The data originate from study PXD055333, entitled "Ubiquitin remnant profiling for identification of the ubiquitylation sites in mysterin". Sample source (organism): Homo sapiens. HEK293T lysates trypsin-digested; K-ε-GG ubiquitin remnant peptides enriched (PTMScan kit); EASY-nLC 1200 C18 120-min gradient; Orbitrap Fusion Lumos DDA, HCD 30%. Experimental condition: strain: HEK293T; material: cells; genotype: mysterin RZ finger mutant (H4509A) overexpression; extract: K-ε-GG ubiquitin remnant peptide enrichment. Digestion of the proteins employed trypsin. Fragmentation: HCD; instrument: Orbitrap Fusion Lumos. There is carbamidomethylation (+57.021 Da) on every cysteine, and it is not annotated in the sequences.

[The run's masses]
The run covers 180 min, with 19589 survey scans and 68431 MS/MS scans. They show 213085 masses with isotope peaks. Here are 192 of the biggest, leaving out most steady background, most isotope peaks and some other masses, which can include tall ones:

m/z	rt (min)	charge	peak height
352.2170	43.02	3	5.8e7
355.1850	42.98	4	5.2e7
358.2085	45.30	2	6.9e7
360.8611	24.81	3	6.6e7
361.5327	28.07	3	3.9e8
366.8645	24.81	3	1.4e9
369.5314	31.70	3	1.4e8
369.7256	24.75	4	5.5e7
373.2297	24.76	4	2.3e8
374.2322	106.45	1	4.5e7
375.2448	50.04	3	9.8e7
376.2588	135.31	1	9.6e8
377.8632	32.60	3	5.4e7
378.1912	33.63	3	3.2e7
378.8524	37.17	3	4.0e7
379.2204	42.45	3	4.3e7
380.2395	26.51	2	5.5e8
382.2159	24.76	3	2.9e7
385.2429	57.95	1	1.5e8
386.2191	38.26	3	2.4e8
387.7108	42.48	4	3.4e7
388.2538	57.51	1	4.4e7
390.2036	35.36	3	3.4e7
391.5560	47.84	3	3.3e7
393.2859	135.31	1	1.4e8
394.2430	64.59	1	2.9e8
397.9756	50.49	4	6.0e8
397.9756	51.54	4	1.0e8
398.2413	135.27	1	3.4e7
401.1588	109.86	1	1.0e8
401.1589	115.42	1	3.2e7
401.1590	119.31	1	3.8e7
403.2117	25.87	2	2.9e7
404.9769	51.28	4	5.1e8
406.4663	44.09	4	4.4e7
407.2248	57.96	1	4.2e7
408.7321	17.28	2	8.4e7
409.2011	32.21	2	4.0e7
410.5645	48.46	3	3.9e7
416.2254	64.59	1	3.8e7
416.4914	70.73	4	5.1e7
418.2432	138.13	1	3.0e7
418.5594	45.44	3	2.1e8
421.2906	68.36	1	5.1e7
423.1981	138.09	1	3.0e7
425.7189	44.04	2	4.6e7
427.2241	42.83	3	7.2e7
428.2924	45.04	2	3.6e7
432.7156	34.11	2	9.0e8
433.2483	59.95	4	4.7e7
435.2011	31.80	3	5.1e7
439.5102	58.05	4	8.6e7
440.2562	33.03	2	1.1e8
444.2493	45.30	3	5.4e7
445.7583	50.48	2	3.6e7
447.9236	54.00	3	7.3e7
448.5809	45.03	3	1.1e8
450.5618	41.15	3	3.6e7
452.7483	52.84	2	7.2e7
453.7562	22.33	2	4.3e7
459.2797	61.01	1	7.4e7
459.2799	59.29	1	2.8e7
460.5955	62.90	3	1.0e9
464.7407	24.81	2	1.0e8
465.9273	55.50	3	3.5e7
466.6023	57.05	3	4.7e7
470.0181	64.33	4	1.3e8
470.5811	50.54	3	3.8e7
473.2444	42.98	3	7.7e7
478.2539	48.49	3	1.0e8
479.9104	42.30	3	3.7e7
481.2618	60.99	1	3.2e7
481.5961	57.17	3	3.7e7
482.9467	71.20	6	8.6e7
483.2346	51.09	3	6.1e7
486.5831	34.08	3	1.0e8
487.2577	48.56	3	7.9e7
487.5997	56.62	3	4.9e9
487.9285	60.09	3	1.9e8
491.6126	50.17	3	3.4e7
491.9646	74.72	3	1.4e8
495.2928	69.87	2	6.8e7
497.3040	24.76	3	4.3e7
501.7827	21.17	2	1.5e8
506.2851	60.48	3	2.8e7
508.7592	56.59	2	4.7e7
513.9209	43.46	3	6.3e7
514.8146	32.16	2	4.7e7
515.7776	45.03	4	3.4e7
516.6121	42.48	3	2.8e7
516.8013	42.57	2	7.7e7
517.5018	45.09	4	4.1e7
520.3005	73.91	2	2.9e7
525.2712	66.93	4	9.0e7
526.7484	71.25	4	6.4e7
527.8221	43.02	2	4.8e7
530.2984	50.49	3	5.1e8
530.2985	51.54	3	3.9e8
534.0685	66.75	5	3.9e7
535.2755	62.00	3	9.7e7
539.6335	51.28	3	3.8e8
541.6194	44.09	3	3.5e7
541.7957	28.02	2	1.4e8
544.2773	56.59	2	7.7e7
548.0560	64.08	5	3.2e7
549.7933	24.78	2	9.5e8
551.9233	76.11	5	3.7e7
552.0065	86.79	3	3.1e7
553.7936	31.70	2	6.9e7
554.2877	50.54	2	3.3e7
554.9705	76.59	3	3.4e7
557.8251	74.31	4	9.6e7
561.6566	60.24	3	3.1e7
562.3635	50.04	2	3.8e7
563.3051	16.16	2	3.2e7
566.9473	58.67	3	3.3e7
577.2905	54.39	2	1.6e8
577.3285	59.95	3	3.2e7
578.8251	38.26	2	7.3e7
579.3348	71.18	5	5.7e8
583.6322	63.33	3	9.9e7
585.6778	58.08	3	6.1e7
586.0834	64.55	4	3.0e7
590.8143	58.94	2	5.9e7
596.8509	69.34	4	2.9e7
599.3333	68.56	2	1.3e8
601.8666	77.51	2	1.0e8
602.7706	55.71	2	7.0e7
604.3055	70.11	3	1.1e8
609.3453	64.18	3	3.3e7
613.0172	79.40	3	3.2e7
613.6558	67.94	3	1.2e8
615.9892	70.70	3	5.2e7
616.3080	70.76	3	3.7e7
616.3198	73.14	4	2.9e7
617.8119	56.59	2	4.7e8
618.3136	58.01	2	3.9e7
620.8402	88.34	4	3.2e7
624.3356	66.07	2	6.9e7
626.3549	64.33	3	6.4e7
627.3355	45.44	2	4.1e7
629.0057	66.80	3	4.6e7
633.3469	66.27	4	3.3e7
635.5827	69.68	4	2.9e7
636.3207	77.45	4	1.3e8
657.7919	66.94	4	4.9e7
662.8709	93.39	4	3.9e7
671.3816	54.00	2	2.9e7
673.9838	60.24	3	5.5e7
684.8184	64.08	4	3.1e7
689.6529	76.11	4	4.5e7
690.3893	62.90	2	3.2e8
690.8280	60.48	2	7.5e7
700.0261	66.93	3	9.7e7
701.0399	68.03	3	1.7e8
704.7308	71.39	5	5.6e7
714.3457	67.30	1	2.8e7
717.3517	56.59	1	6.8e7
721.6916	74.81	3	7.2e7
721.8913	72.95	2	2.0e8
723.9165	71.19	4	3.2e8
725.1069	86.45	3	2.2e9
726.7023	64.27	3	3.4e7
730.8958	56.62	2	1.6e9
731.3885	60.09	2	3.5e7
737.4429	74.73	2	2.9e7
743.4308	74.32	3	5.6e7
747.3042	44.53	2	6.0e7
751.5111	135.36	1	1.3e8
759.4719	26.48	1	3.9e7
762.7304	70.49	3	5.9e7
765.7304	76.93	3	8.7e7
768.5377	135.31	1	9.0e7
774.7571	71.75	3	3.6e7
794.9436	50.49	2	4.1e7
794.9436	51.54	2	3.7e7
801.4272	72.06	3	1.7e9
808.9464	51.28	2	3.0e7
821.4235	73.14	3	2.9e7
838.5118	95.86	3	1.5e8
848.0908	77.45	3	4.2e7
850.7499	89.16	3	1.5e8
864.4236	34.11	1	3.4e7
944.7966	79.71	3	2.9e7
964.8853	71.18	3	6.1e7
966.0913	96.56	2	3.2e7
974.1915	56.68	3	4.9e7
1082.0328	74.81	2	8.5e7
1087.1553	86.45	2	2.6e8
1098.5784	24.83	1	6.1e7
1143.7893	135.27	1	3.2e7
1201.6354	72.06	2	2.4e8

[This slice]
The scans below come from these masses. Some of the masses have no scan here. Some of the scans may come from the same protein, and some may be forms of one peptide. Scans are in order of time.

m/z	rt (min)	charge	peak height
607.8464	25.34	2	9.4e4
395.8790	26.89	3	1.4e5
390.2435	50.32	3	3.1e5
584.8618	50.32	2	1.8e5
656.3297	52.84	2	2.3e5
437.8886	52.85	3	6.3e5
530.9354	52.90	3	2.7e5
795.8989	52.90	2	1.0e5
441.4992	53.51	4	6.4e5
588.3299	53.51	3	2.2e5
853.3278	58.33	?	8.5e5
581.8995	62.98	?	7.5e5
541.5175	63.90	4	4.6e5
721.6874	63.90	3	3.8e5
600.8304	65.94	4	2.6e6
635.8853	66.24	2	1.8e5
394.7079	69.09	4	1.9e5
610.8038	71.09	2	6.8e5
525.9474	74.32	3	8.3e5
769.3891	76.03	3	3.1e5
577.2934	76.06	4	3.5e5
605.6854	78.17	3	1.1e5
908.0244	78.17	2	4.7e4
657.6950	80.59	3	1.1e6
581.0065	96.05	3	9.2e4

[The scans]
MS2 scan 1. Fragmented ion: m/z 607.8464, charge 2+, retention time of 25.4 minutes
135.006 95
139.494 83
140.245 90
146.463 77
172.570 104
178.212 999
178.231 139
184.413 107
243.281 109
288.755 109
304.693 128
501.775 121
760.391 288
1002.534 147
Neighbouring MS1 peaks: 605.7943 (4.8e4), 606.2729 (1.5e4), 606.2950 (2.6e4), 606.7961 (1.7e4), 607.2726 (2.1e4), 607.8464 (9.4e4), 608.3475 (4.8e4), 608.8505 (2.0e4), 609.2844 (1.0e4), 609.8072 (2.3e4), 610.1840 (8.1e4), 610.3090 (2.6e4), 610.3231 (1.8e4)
Labelled peaks:
760.391: y(7)
1002.534: y(8)
501.775: y(8)^2
Putative IDs: {"VLK(+114.04)AQAQSQK": "possible, 60%", "something unlisted": "possible, 40%"}
Protein: Large ribosomal subunit protein eL34 (RPL34, P49207), if the peptide is right

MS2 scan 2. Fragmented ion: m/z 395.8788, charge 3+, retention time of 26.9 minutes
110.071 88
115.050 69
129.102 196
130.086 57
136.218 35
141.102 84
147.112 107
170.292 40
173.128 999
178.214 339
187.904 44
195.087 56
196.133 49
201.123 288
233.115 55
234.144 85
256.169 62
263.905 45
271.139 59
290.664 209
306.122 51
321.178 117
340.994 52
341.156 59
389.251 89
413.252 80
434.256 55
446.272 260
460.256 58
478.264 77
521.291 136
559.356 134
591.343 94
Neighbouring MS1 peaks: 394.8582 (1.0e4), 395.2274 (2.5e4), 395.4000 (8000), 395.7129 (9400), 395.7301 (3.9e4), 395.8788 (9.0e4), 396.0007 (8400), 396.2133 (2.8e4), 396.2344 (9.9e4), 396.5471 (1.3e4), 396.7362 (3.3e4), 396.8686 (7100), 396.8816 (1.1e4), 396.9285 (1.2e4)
Labelled peaks:
147.112: y(1)
234.144: y(2)
321.178: y(3)
434.256: y(4)
521.291: y(5)
195.087: b(2)
129.102: y(1)-18
130.086: y(1)-17
306.122: b(3)-18
110.071: imm H
Putative IDs: {"HGEK(+114.04)VSLSSK": "confident, 99%"}
Protein: DNA repair protein RAD50 (RAD50, Q92878)

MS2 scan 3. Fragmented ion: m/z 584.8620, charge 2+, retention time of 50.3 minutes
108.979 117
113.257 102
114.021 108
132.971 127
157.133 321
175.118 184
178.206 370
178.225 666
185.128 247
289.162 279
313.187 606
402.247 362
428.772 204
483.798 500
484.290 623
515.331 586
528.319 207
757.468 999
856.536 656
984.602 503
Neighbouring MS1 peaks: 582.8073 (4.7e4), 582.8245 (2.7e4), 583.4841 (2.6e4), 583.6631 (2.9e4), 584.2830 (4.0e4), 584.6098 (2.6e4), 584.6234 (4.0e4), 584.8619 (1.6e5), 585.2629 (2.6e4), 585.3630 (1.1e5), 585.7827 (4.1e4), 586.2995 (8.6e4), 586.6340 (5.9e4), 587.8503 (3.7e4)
Labelled peaks:
175.118: y(1)
289.162: y(2)
402.247: y(3)
515.331: y(4)
757.468: y(5)
856.536: y(6)
428.772: y(6)^2
984.602: y(7)
528.319: y(8)^2
185.128: b(2)
313.187: b(3)
484.290: y(7)-17^2
157.133: a(2)
Putative IDs: {"LAQVK(+114.04)LLNR": "confident, 99%"}
Protein: ER membrane protein complex subunit 1 (EMC1, Q8N766)

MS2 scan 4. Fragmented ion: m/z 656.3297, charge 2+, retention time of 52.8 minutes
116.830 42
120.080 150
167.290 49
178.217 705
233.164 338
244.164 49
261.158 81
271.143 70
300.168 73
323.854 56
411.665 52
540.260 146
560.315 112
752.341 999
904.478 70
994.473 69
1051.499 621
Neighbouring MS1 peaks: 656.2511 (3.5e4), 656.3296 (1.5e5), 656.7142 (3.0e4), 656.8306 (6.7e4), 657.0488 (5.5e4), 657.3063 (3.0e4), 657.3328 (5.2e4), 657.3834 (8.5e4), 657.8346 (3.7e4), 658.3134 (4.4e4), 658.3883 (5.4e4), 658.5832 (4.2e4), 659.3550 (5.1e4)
Labelled peaks:
540.260: y(4)
752.341: y(6)
994.473: y(7)
1051.499: y(8)
261.158: b(2)
560.315: b(4)
300.168: b(3)-18
233.164: a(2)
120.080: imm F
Putative IDs: {"FIGK(+114.04)PDMAYR": "probable, 90%"}
Protein: Synaptosomal-associated protein 47 (SNAP47, Q5SQN1)

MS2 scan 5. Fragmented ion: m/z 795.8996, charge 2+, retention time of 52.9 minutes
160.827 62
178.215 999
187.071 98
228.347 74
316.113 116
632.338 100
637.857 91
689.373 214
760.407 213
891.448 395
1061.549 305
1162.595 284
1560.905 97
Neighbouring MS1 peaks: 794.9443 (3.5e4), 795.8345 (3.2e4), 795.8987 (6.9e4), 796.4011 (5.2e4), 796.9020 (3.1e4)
Labelled peaks:
632.338: y(4)
689.373: y(5)
760.407: y(6)
891.448: y(7)
1061.549: y(9)
1162.595: y(10)
187.071: b(2)
316.113: b(3)
Putative IDs: {"GEELTGLMAGSQK(+114.04)R": "confident, 99%"}
Protein: Synaptosomal-associated protein 47 (SNAP47, Q5SQN1)

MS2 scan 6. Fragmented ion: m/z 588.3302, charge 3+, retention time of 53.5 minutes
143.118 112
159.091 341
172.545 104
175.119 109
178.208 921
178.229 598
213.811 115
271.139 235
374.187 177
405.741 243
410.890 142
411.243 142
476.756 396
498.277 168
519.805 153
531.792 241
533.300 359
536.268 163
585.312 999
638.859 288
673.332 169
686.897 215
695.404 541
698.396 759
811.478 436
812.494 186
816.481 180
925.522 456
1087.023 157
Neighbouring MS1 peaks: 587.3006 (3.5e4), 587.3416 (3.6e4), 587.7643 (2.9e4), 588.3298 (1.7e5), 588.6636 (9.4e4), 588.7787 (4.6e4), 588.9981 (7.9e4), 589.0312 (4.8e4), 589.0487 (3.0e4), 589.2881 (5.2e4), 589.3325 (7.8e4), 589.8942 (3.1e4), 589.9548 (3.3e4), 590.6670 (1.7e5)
Labelled peaks:
175.119: y(1)
411.243: y(3)
498.277: y(4)
585.312: y(5)
698.396: y(6)
811.478: y(7)
925.522: y(8)
531.792: y(9)^2
638.859: y(11)^2
695.404: y(12)^2
816.481: y(13)^2
374.187: b(2)
476.756: b(7)^2
533.300: b(8)^2
686.897: y(12)-17^2
Putative IDs: {"MK(+114.04)LLTHNLLSSHVR": "confident, 99%"}
Protein: Multifunctional methyltransferase subunit TRM112-like protein (TRMT112, Q9UI30)

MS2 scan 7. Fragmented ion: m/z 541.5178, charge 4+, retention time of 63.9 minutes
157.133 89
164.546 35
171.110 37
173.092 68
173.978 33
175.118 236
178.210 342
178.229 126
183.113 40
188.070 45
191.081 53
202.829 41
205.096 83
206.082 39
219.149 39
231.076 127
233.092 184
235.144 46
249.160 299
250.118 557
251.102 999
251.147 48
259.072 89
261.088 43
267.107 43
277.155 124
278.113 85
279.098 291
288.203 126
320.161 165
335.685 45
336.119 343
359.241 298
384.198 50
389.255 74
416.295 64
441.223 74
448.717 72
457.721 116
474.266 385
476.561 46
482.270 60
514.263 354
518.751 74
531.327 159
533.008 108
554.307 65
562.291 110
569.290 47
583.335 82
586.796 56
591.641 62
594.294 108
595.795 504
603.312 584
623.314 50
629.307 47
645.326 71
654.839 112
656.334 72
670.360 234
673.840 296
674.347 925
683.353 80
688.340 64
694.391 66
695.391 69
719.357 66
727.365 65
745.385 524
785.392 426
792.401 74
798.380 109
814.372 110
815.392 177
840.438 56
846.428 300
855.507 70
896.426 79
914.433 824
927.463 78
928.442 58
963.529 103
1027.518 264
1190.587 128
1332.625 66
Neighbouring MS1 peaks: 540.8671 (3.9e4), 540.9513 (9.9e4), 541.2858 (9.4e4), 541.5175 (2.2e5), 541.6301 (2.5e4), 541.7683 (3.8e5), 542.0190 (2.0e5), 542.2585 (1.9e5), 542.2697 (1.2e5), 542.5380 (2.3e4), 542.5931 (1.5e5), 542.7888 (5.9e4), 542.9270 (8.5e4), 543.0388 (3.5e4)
Labelled peaks:
175.118: y(1)
288.203: y(2)
359.241: y(3)
474.266: y(4)
603.312: y(5)
674.347: y(6)
745.385: y(7)
846.428: y(8)
1332.625: y(11)
629.307: y(16)^3
278.113: b(2)
656.334: y(6)-18
727.365: y(7)-18
261.088: b(2)-17
250.118: a(2)
441.223: GFVH internal
Putative IDs: {"NYGFVHIEDK(+114.04)TAAEDAIR": "confident, 99%"}
Protein: RNA-binding protein 4 (RBM4, Q9BWF3) (or a close relative)

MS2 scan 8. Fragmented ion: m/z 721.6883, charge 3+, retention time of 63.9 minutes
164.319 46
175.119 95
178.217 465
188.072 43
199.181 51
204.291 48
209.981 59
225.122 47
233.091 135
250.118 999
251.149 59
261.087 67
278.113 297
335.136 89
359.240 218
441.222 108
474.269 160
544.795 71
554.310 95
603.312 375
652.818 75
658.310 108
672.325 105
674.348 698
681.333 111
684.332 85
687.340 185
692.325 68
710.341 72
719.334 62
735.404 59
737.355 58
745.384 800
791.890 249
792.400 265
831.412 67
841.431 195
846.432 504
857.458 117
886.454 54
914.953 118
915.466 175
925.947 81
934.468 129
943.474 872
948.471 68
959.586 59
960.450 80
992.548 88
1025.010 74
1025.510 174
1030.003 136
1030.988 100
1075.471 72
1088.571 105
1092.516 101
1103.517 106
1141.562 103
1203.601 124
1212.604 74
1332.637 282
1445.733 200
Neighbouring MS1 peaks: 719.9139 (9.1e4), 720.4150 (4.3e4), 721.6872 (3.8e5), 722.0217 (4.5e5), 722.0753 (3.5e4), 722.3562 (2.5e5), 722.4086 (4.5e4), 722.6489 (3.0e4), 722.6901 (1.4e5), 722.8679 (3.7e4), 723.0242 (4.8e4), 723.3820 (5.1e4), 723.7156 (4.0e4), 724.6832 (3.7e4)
Same neutral mass as scan 7, in a different charge state and at about the same time. Recurring here: scan 7's y(1), y(3), y(4), y(5), y(6), y(7), y(8) and y(11).
Labelled peaks:
175.119: y(1)
359.240: y(3)
474.269: y(4)
603.312: y(5)
674.348: y(6)
745.384: y(7)
846.432: y(8)
1088.571: y(9)
544.795: y(9)^2
1203.601: y(10)
1332.637: y(11)
1445.733: y(12)
791.890: y(13)^2
841.431: y(14)^2
914.953: y(15)^2
943.474: y(16)^2
1025.010: y(17)^2
278.113: b(2)
335.136: b(3)
831.412: b(7)
960.450: b(8)
1075.471: b(9)
658.310: y(11)-17^2
934.468: y(16)-18^2
261.087: b(2)-17
250.118: a(2)
251.149: HI internal
441.222: GFVH internal
1025.510: y(17)^2 iso1
Putative IDs: {"NYGFVHIEDK(+114.04)TAAEDAIR": "confident, 99%"}
Protein: RNA-binding protein 4 (RBM4, Q9BWF3) (or a close relative)

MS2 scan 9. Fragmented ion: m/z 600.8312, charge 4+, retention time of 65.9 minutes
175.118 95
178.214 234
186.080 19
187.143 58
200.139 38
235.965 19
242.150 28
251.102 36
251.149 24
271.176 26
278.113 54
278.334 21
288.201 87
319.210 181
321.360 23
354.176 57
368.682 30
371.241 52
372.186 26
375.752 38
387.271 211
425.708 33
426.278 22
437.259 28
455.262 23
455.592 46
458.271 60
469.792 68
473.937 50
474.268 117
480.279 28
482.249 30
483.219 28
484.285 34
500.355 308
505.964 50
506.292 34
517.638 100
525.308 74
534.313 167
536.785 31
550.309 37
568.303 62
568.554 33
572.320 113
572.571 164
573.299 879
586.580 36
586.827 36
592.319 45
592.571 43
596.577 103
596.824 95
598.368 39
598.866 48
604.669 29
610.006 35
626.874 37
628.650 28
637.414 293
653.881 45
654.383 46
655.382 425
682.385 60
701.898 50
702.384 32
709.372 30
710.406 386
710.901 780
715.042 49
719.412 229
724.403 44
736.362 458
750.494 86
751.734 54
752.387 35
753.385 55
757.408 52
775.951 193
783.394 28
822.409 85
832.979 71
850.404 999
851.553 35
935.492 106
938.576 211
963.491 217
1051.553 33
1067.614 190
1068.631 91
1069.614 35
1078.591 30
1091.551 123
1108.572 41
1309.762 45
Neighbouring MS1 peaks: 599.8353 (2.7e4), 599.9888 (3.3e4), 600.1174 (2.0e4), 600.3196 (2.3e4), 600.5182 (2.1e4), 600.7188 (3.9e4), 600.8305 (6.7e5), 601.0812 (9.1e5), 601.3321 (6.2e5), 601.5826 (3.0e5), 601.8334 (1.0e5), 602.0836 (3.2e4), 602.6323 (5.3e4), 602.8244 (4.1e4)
Labelled peaks: none
Putative IDs: no reliable match

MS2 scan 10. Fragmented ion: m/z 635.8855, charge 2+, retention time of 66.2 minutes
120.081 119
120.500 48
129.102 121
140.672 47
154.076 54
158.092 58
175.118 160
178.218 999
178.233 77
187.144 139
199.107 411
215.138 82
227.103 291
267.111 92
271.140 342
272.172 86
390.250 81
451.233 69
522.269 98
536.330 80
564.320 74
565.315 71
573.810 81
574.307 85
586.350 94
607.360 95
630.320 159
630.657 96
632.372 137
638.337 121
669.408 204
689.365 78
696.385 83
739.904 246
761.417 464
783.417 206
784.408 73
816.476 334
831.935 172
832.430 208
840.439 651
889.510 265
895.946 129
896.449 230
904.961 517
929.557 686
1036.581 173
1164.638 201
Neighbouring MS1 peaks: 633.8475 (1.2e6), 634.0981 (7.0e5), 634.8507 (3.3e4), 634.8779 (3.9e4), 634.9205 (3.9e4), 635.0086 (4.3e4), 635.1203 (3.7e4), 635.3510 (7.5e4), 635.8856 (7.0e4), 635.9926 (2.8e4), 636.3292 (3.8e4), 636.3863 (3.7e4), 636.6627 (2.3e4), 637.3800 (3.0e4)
Labelled peaks:
175.118: y(1)
272.172: y(2)
669.408: y(6)
816.476: y(7)
929.557: y(8)
586.350: y(9)^2
158.092: y(1)-17
120.081: imm F
Putative IDs: {"VK(+114.04)LFIGNLPR": "confident, 99%"}
Protein: RNA-binding protein 4 (RBM4, Q9BWF3) (or a close relative)

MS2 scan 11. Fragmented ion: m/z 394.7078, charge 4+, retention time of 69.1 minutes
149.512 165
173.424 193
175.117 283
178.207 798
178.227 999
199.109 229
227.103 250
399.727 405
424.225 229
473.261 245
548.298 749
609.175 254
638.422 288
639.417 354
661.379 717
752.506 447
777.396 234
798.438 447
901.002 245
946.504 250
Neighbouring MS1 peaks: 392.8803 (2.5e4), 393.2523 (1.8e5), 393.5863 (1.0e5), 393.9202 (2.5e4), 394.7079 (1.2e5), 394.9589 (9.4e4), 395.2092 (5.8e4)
Labelled peaks:
175.117: y(1)
548.298: y(3)
661.379: y(4)
798.438: y(5)
399.727: y(5)^2
473.261: y(6)^2
Putative IDs: {"GSIPEFFHIMK(+114.04)R": "probable, 90%"}
Protein: L-aminoadipate-semialdehyde dehydrogenase-phosphopantetheinyl transferase (AASDHPPT, Q9NRN7)

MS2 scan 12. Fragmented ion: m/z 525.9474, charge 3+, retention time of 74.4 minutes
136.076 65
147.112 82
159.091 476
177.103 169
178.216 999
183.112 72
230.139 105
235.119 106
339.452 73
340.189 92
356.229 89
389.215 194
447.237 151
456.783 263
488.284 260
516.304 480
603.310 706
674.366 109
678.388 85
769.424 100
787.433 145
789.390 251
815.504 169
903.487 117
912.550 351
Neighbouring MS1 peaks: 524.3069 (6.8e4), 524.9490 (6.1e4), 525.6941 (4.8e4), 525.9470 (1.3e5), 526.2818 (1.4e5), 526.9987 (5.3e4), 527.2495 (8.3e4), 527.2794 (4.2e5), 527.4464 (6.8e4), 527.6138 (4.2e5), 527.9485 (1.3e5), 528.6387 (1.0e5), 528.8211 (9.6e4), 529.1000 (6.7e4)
Labelled peaks:
147.112: y(1)
389.215: y(4)
488.284: y(5)
603.310: y(6)
789.390: y(7)
447.237: b(3)
674.366: b(5)
787.433: b(6)
769.424: b(6)-18
177.103: a(2)
356.229: K(+114.04)L internal
159.091: imm W
Putative IDs: {"GFK(+114.04)LNIWDVGGQK": "confident, 99%"}
Protein: ADP-ribosylation factor-like protein 2 (ARL2, P36404)

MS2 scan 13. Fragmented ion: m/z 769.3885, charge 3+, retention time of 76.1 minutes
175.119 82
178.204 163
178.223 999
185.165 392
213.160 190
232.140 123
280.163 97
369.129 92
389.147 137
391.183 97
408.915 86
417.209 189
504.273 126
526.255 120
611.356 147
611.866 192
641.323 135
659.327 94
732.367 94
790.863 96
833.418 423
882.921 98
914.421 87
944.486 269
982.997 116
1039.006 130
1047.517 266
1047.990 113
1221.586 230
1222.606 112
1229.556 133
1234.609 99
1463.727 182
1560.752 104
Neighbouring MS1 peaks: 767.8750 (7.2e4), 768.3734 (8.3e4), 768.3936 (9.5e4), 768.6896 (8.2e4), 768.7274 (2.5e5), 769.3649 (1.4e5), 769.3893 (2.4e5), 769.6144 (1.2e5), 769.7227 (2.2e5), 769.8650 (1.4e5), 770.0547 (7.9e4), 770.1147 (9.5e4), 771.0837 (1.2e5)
Labelled peaks:
391.183: y(3)
504.273: y(4)
641.323: y(5)
944.486: y(8)
1221.586: y(10)
1463.727: y(11)
732.367: y(11)^2
982.997: y(15)^2
1047.517: y(16)^2
213.160: b(2)
833.418: b(13)^2
1039.006: y(16)-17^2
185.165: a(2)
389.147: CDI internal
Putative IDs: {"VLECDIIK(+114.04)NYGFVHIEDK": "probable, 90%"}
Protein: RNA-binding protein 4 (RBM4, Q9BWF3) (or a close relative)

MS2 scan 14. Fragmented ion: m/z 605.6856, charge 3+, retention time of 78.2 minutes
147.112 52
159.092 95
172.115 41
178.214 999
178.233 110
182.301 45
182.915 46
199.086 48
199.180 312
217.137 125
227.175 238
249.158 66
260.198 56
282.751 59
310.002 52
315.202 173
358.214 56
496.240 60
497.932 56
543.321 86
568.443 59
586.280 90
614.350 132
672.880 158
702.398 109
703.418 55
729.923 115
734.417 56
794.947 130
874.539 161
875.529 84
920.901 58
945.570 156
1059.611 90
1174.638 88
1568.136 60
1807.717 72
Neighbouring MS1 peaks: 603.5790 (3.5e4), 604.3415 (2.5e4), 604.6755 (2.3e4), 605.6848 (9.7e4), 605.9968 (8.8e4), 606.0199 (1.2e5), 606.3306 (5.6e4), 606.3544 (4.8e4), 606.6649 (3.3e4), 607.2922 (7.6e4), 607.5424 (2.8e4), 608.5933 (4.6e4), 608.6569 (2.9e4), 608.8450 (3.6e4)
Labelled peaks:
147.112: y(1)
260.198: y(2)
874.539: y(7)
945.570: y(8)
1059.611: y(9)
1174.638: y(10)
672.880: y(12)^2
794.947: y(14)^2
227.175: b(2)
358.214: b(3)
199.180: a(2)
Putative IDs: {"LLMLGLDNAGK(+114.04)TTILK": "confident, 99%"}
Protein: ADP-ribosylation factor-like protein 2 (ARL2, P36404)

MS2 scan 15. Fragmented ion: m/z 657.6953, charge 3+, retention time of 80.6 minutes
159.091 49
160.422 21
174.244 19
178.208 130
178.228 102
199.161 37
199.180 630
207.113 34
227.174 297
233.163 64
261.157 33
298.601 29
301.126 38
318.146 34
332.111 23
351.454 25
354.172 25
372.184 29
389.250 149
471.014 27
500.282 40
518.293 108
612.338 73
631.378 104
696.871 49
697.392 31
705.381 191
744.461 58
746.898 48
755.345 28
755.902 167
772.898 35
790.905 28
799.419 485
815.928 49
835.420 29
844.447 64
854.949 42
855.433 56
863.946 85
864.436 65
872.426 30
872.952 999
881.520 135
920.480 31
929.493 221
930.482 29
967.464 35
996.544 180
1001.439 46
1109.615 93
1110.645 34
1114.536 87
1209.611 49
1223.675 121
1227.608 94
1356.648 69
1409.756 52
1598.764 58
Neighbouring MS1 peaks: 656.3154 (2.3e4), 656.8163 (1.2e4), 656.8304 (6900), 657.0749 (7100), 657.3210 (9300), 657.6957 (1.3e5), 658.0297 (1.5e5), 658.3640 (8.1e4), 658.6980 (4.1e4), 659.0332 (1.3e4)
Labelled peaks:
389.250: y(2)
518.293: y(3)
631.378: y(4)
744.461: y(5)
881.520: y(6)
996.544: y(7)
1109.615: y(8)
1223.675: y(9)
612.338: y(9)^2
1409.756: y(10)
705.381: y(10)^2
755.902: y(11)^2
799.419: y(12)^2
872.952: y(13)^2
929.493: y(14)^2
227.174: b(2)
1227.608: b(10)
500.282: y(3)-18
696.871: y(10)-17^2
746.898: y(11)-18^2
790.905: y(12)-17^2
863.946: y(13)-18^2
864.436: y(13)-17^2
920.480: y(14)-18^2
1209.611: b(10)-18
199.180: a(2)
233.163: LF-28 internal
261.157: LF internal
301.126: WN internal
372.184: EK(+114.04) internal
159.091: imm W
Putative IDs: {"ILFSTWNLDHIIEK(+114.04)K": "possible, 55%", "ILFSTWNLDHIIEKK(+114.04)": "possible, 45%"}
The doubt is over which residue is modified.
Protein: DNA fragmentation factor subunit beta (DFFB, O76075)

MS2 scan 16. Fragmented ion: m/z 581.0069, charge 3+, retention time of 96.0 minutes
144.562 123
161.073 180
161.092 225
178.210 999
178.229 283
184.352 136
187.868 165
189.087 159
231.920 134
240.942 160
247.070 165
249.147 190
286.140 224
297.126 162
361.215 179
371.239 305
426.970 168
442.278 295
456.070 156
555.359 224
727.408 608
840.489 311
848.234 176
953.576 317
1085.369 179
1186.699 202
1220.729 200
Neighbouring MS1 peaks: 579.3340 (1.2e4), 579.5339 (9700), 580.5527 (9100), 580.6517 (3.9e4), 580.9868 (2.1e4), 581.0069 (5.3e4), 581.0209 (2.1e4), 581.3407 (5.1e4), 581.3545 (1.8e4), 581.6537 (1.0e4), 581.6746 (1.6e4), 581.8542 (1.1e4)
Labelled peaks:
371.239: y(3)
442.278: y(4)
555.359: y(5)
727.408: y(7)
840.489: y(8)
953.576: y(9)
189.087: b(2)
161.092: a(2)
286.140: LGD internal
Putative IDs: {"STMLK(+114.04)LLLGDLAPVR": "confident, 99%"}
Protein: ATP-binding cassette sub-family F member 3 (ABCF3, Q9NUQ8)

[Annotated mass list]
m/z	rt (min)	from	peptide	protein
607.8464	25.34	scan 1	VLK(+114.04)AQAQSQK (uncertain)	RPL34, if the peptide is right
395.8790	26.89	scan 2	HGEK(+114.04)VSLSSK	RAD50
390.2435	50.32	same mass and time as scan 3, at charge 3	LAQVK(+114.04)LLNR	EMC1
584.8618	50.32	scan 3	LAQVK(+114.04)LLNR	EMC1
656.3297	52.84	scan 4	FIGK(+114.04)PDMAYR	SNAP47
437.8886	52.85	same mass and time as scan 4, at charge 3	FIGK(+114.04)PDMAYR	SNAP47
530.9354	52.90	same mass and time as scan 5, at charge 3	GEELTGLMAGSQK(+114.04)R	SNAP47
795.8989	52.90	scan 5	GEELTGLMAGSQK(+114.04)R	SNAP47
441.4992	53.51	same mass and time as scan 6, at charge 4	MK(+114.04)LLTHNLLSSHVR	TRMT112
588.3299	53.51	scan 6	MK(+114.04)LLTHNLLSSHVR	TRMT112
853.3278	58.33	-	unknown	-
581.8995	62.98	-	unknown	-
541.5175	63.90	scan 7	NYGFVHIEDK(+114.04)TAAEDAIR	RBM4 (or a close relative)
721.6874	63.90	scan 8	NYGFVHIEDK(+114.04)TAAEDAIR	RBM4 (or a close relative)
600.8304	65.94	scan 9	unknown	-
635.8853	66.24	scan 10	VK(+114.04)LFIGNLPR	RBM4 (or a close relative)
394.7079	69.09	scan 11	GSIPEFFHIMK(+114.04)R	AASDHPPT
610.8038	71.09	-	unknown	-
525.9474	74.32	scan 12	GFK(+114.04)LNIWDVGGQK	ARL2
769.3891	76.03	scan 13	VLECDIIK(+114.04)NYGFVHIEDK	RBM4 (or a close relative)
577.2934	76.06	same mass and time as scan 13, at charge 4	VLECDIIK(+114.04)NYGFVHIEDK	RBM4 (or a close relative)
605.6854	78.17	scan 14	LLMLGLDNAGK(+114.04)TTILK	ARL2
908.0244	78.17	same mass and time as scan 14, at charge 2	LLMLGLDNAGK(+114.04)TTILK	ARL2
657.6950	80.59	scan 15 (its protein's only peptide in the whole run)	ILFSTWNLDHIIEK(+114.04)K (site uncertain)	DFFB (rests on one peptide)
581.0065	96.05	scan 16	STMLK(+114.04)LLLGDLAPVR	ABCF3

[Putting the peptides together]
- Scans 4 and 5: 2 peptides of Synaptosomal-associated protein 47 (SNAP47, Q5SQN1). These scans cover residues 164-177 and 317-326 of its 464 residues.
- Scans 7, 8, 10 and 13: 3 peptides of RNA-binding protein 4 (RBM4, Q9BWF3). These scans cover residues 2-11 and 28-53 of its 364 residues. Each could also come from a close relative.
- Scans 12 and 14: 2 peptides of ADP-ribosylation factor-like protein 2 (ARL2, P36404). These scans cover residues 19-34 and 59-71 of its 184 residues.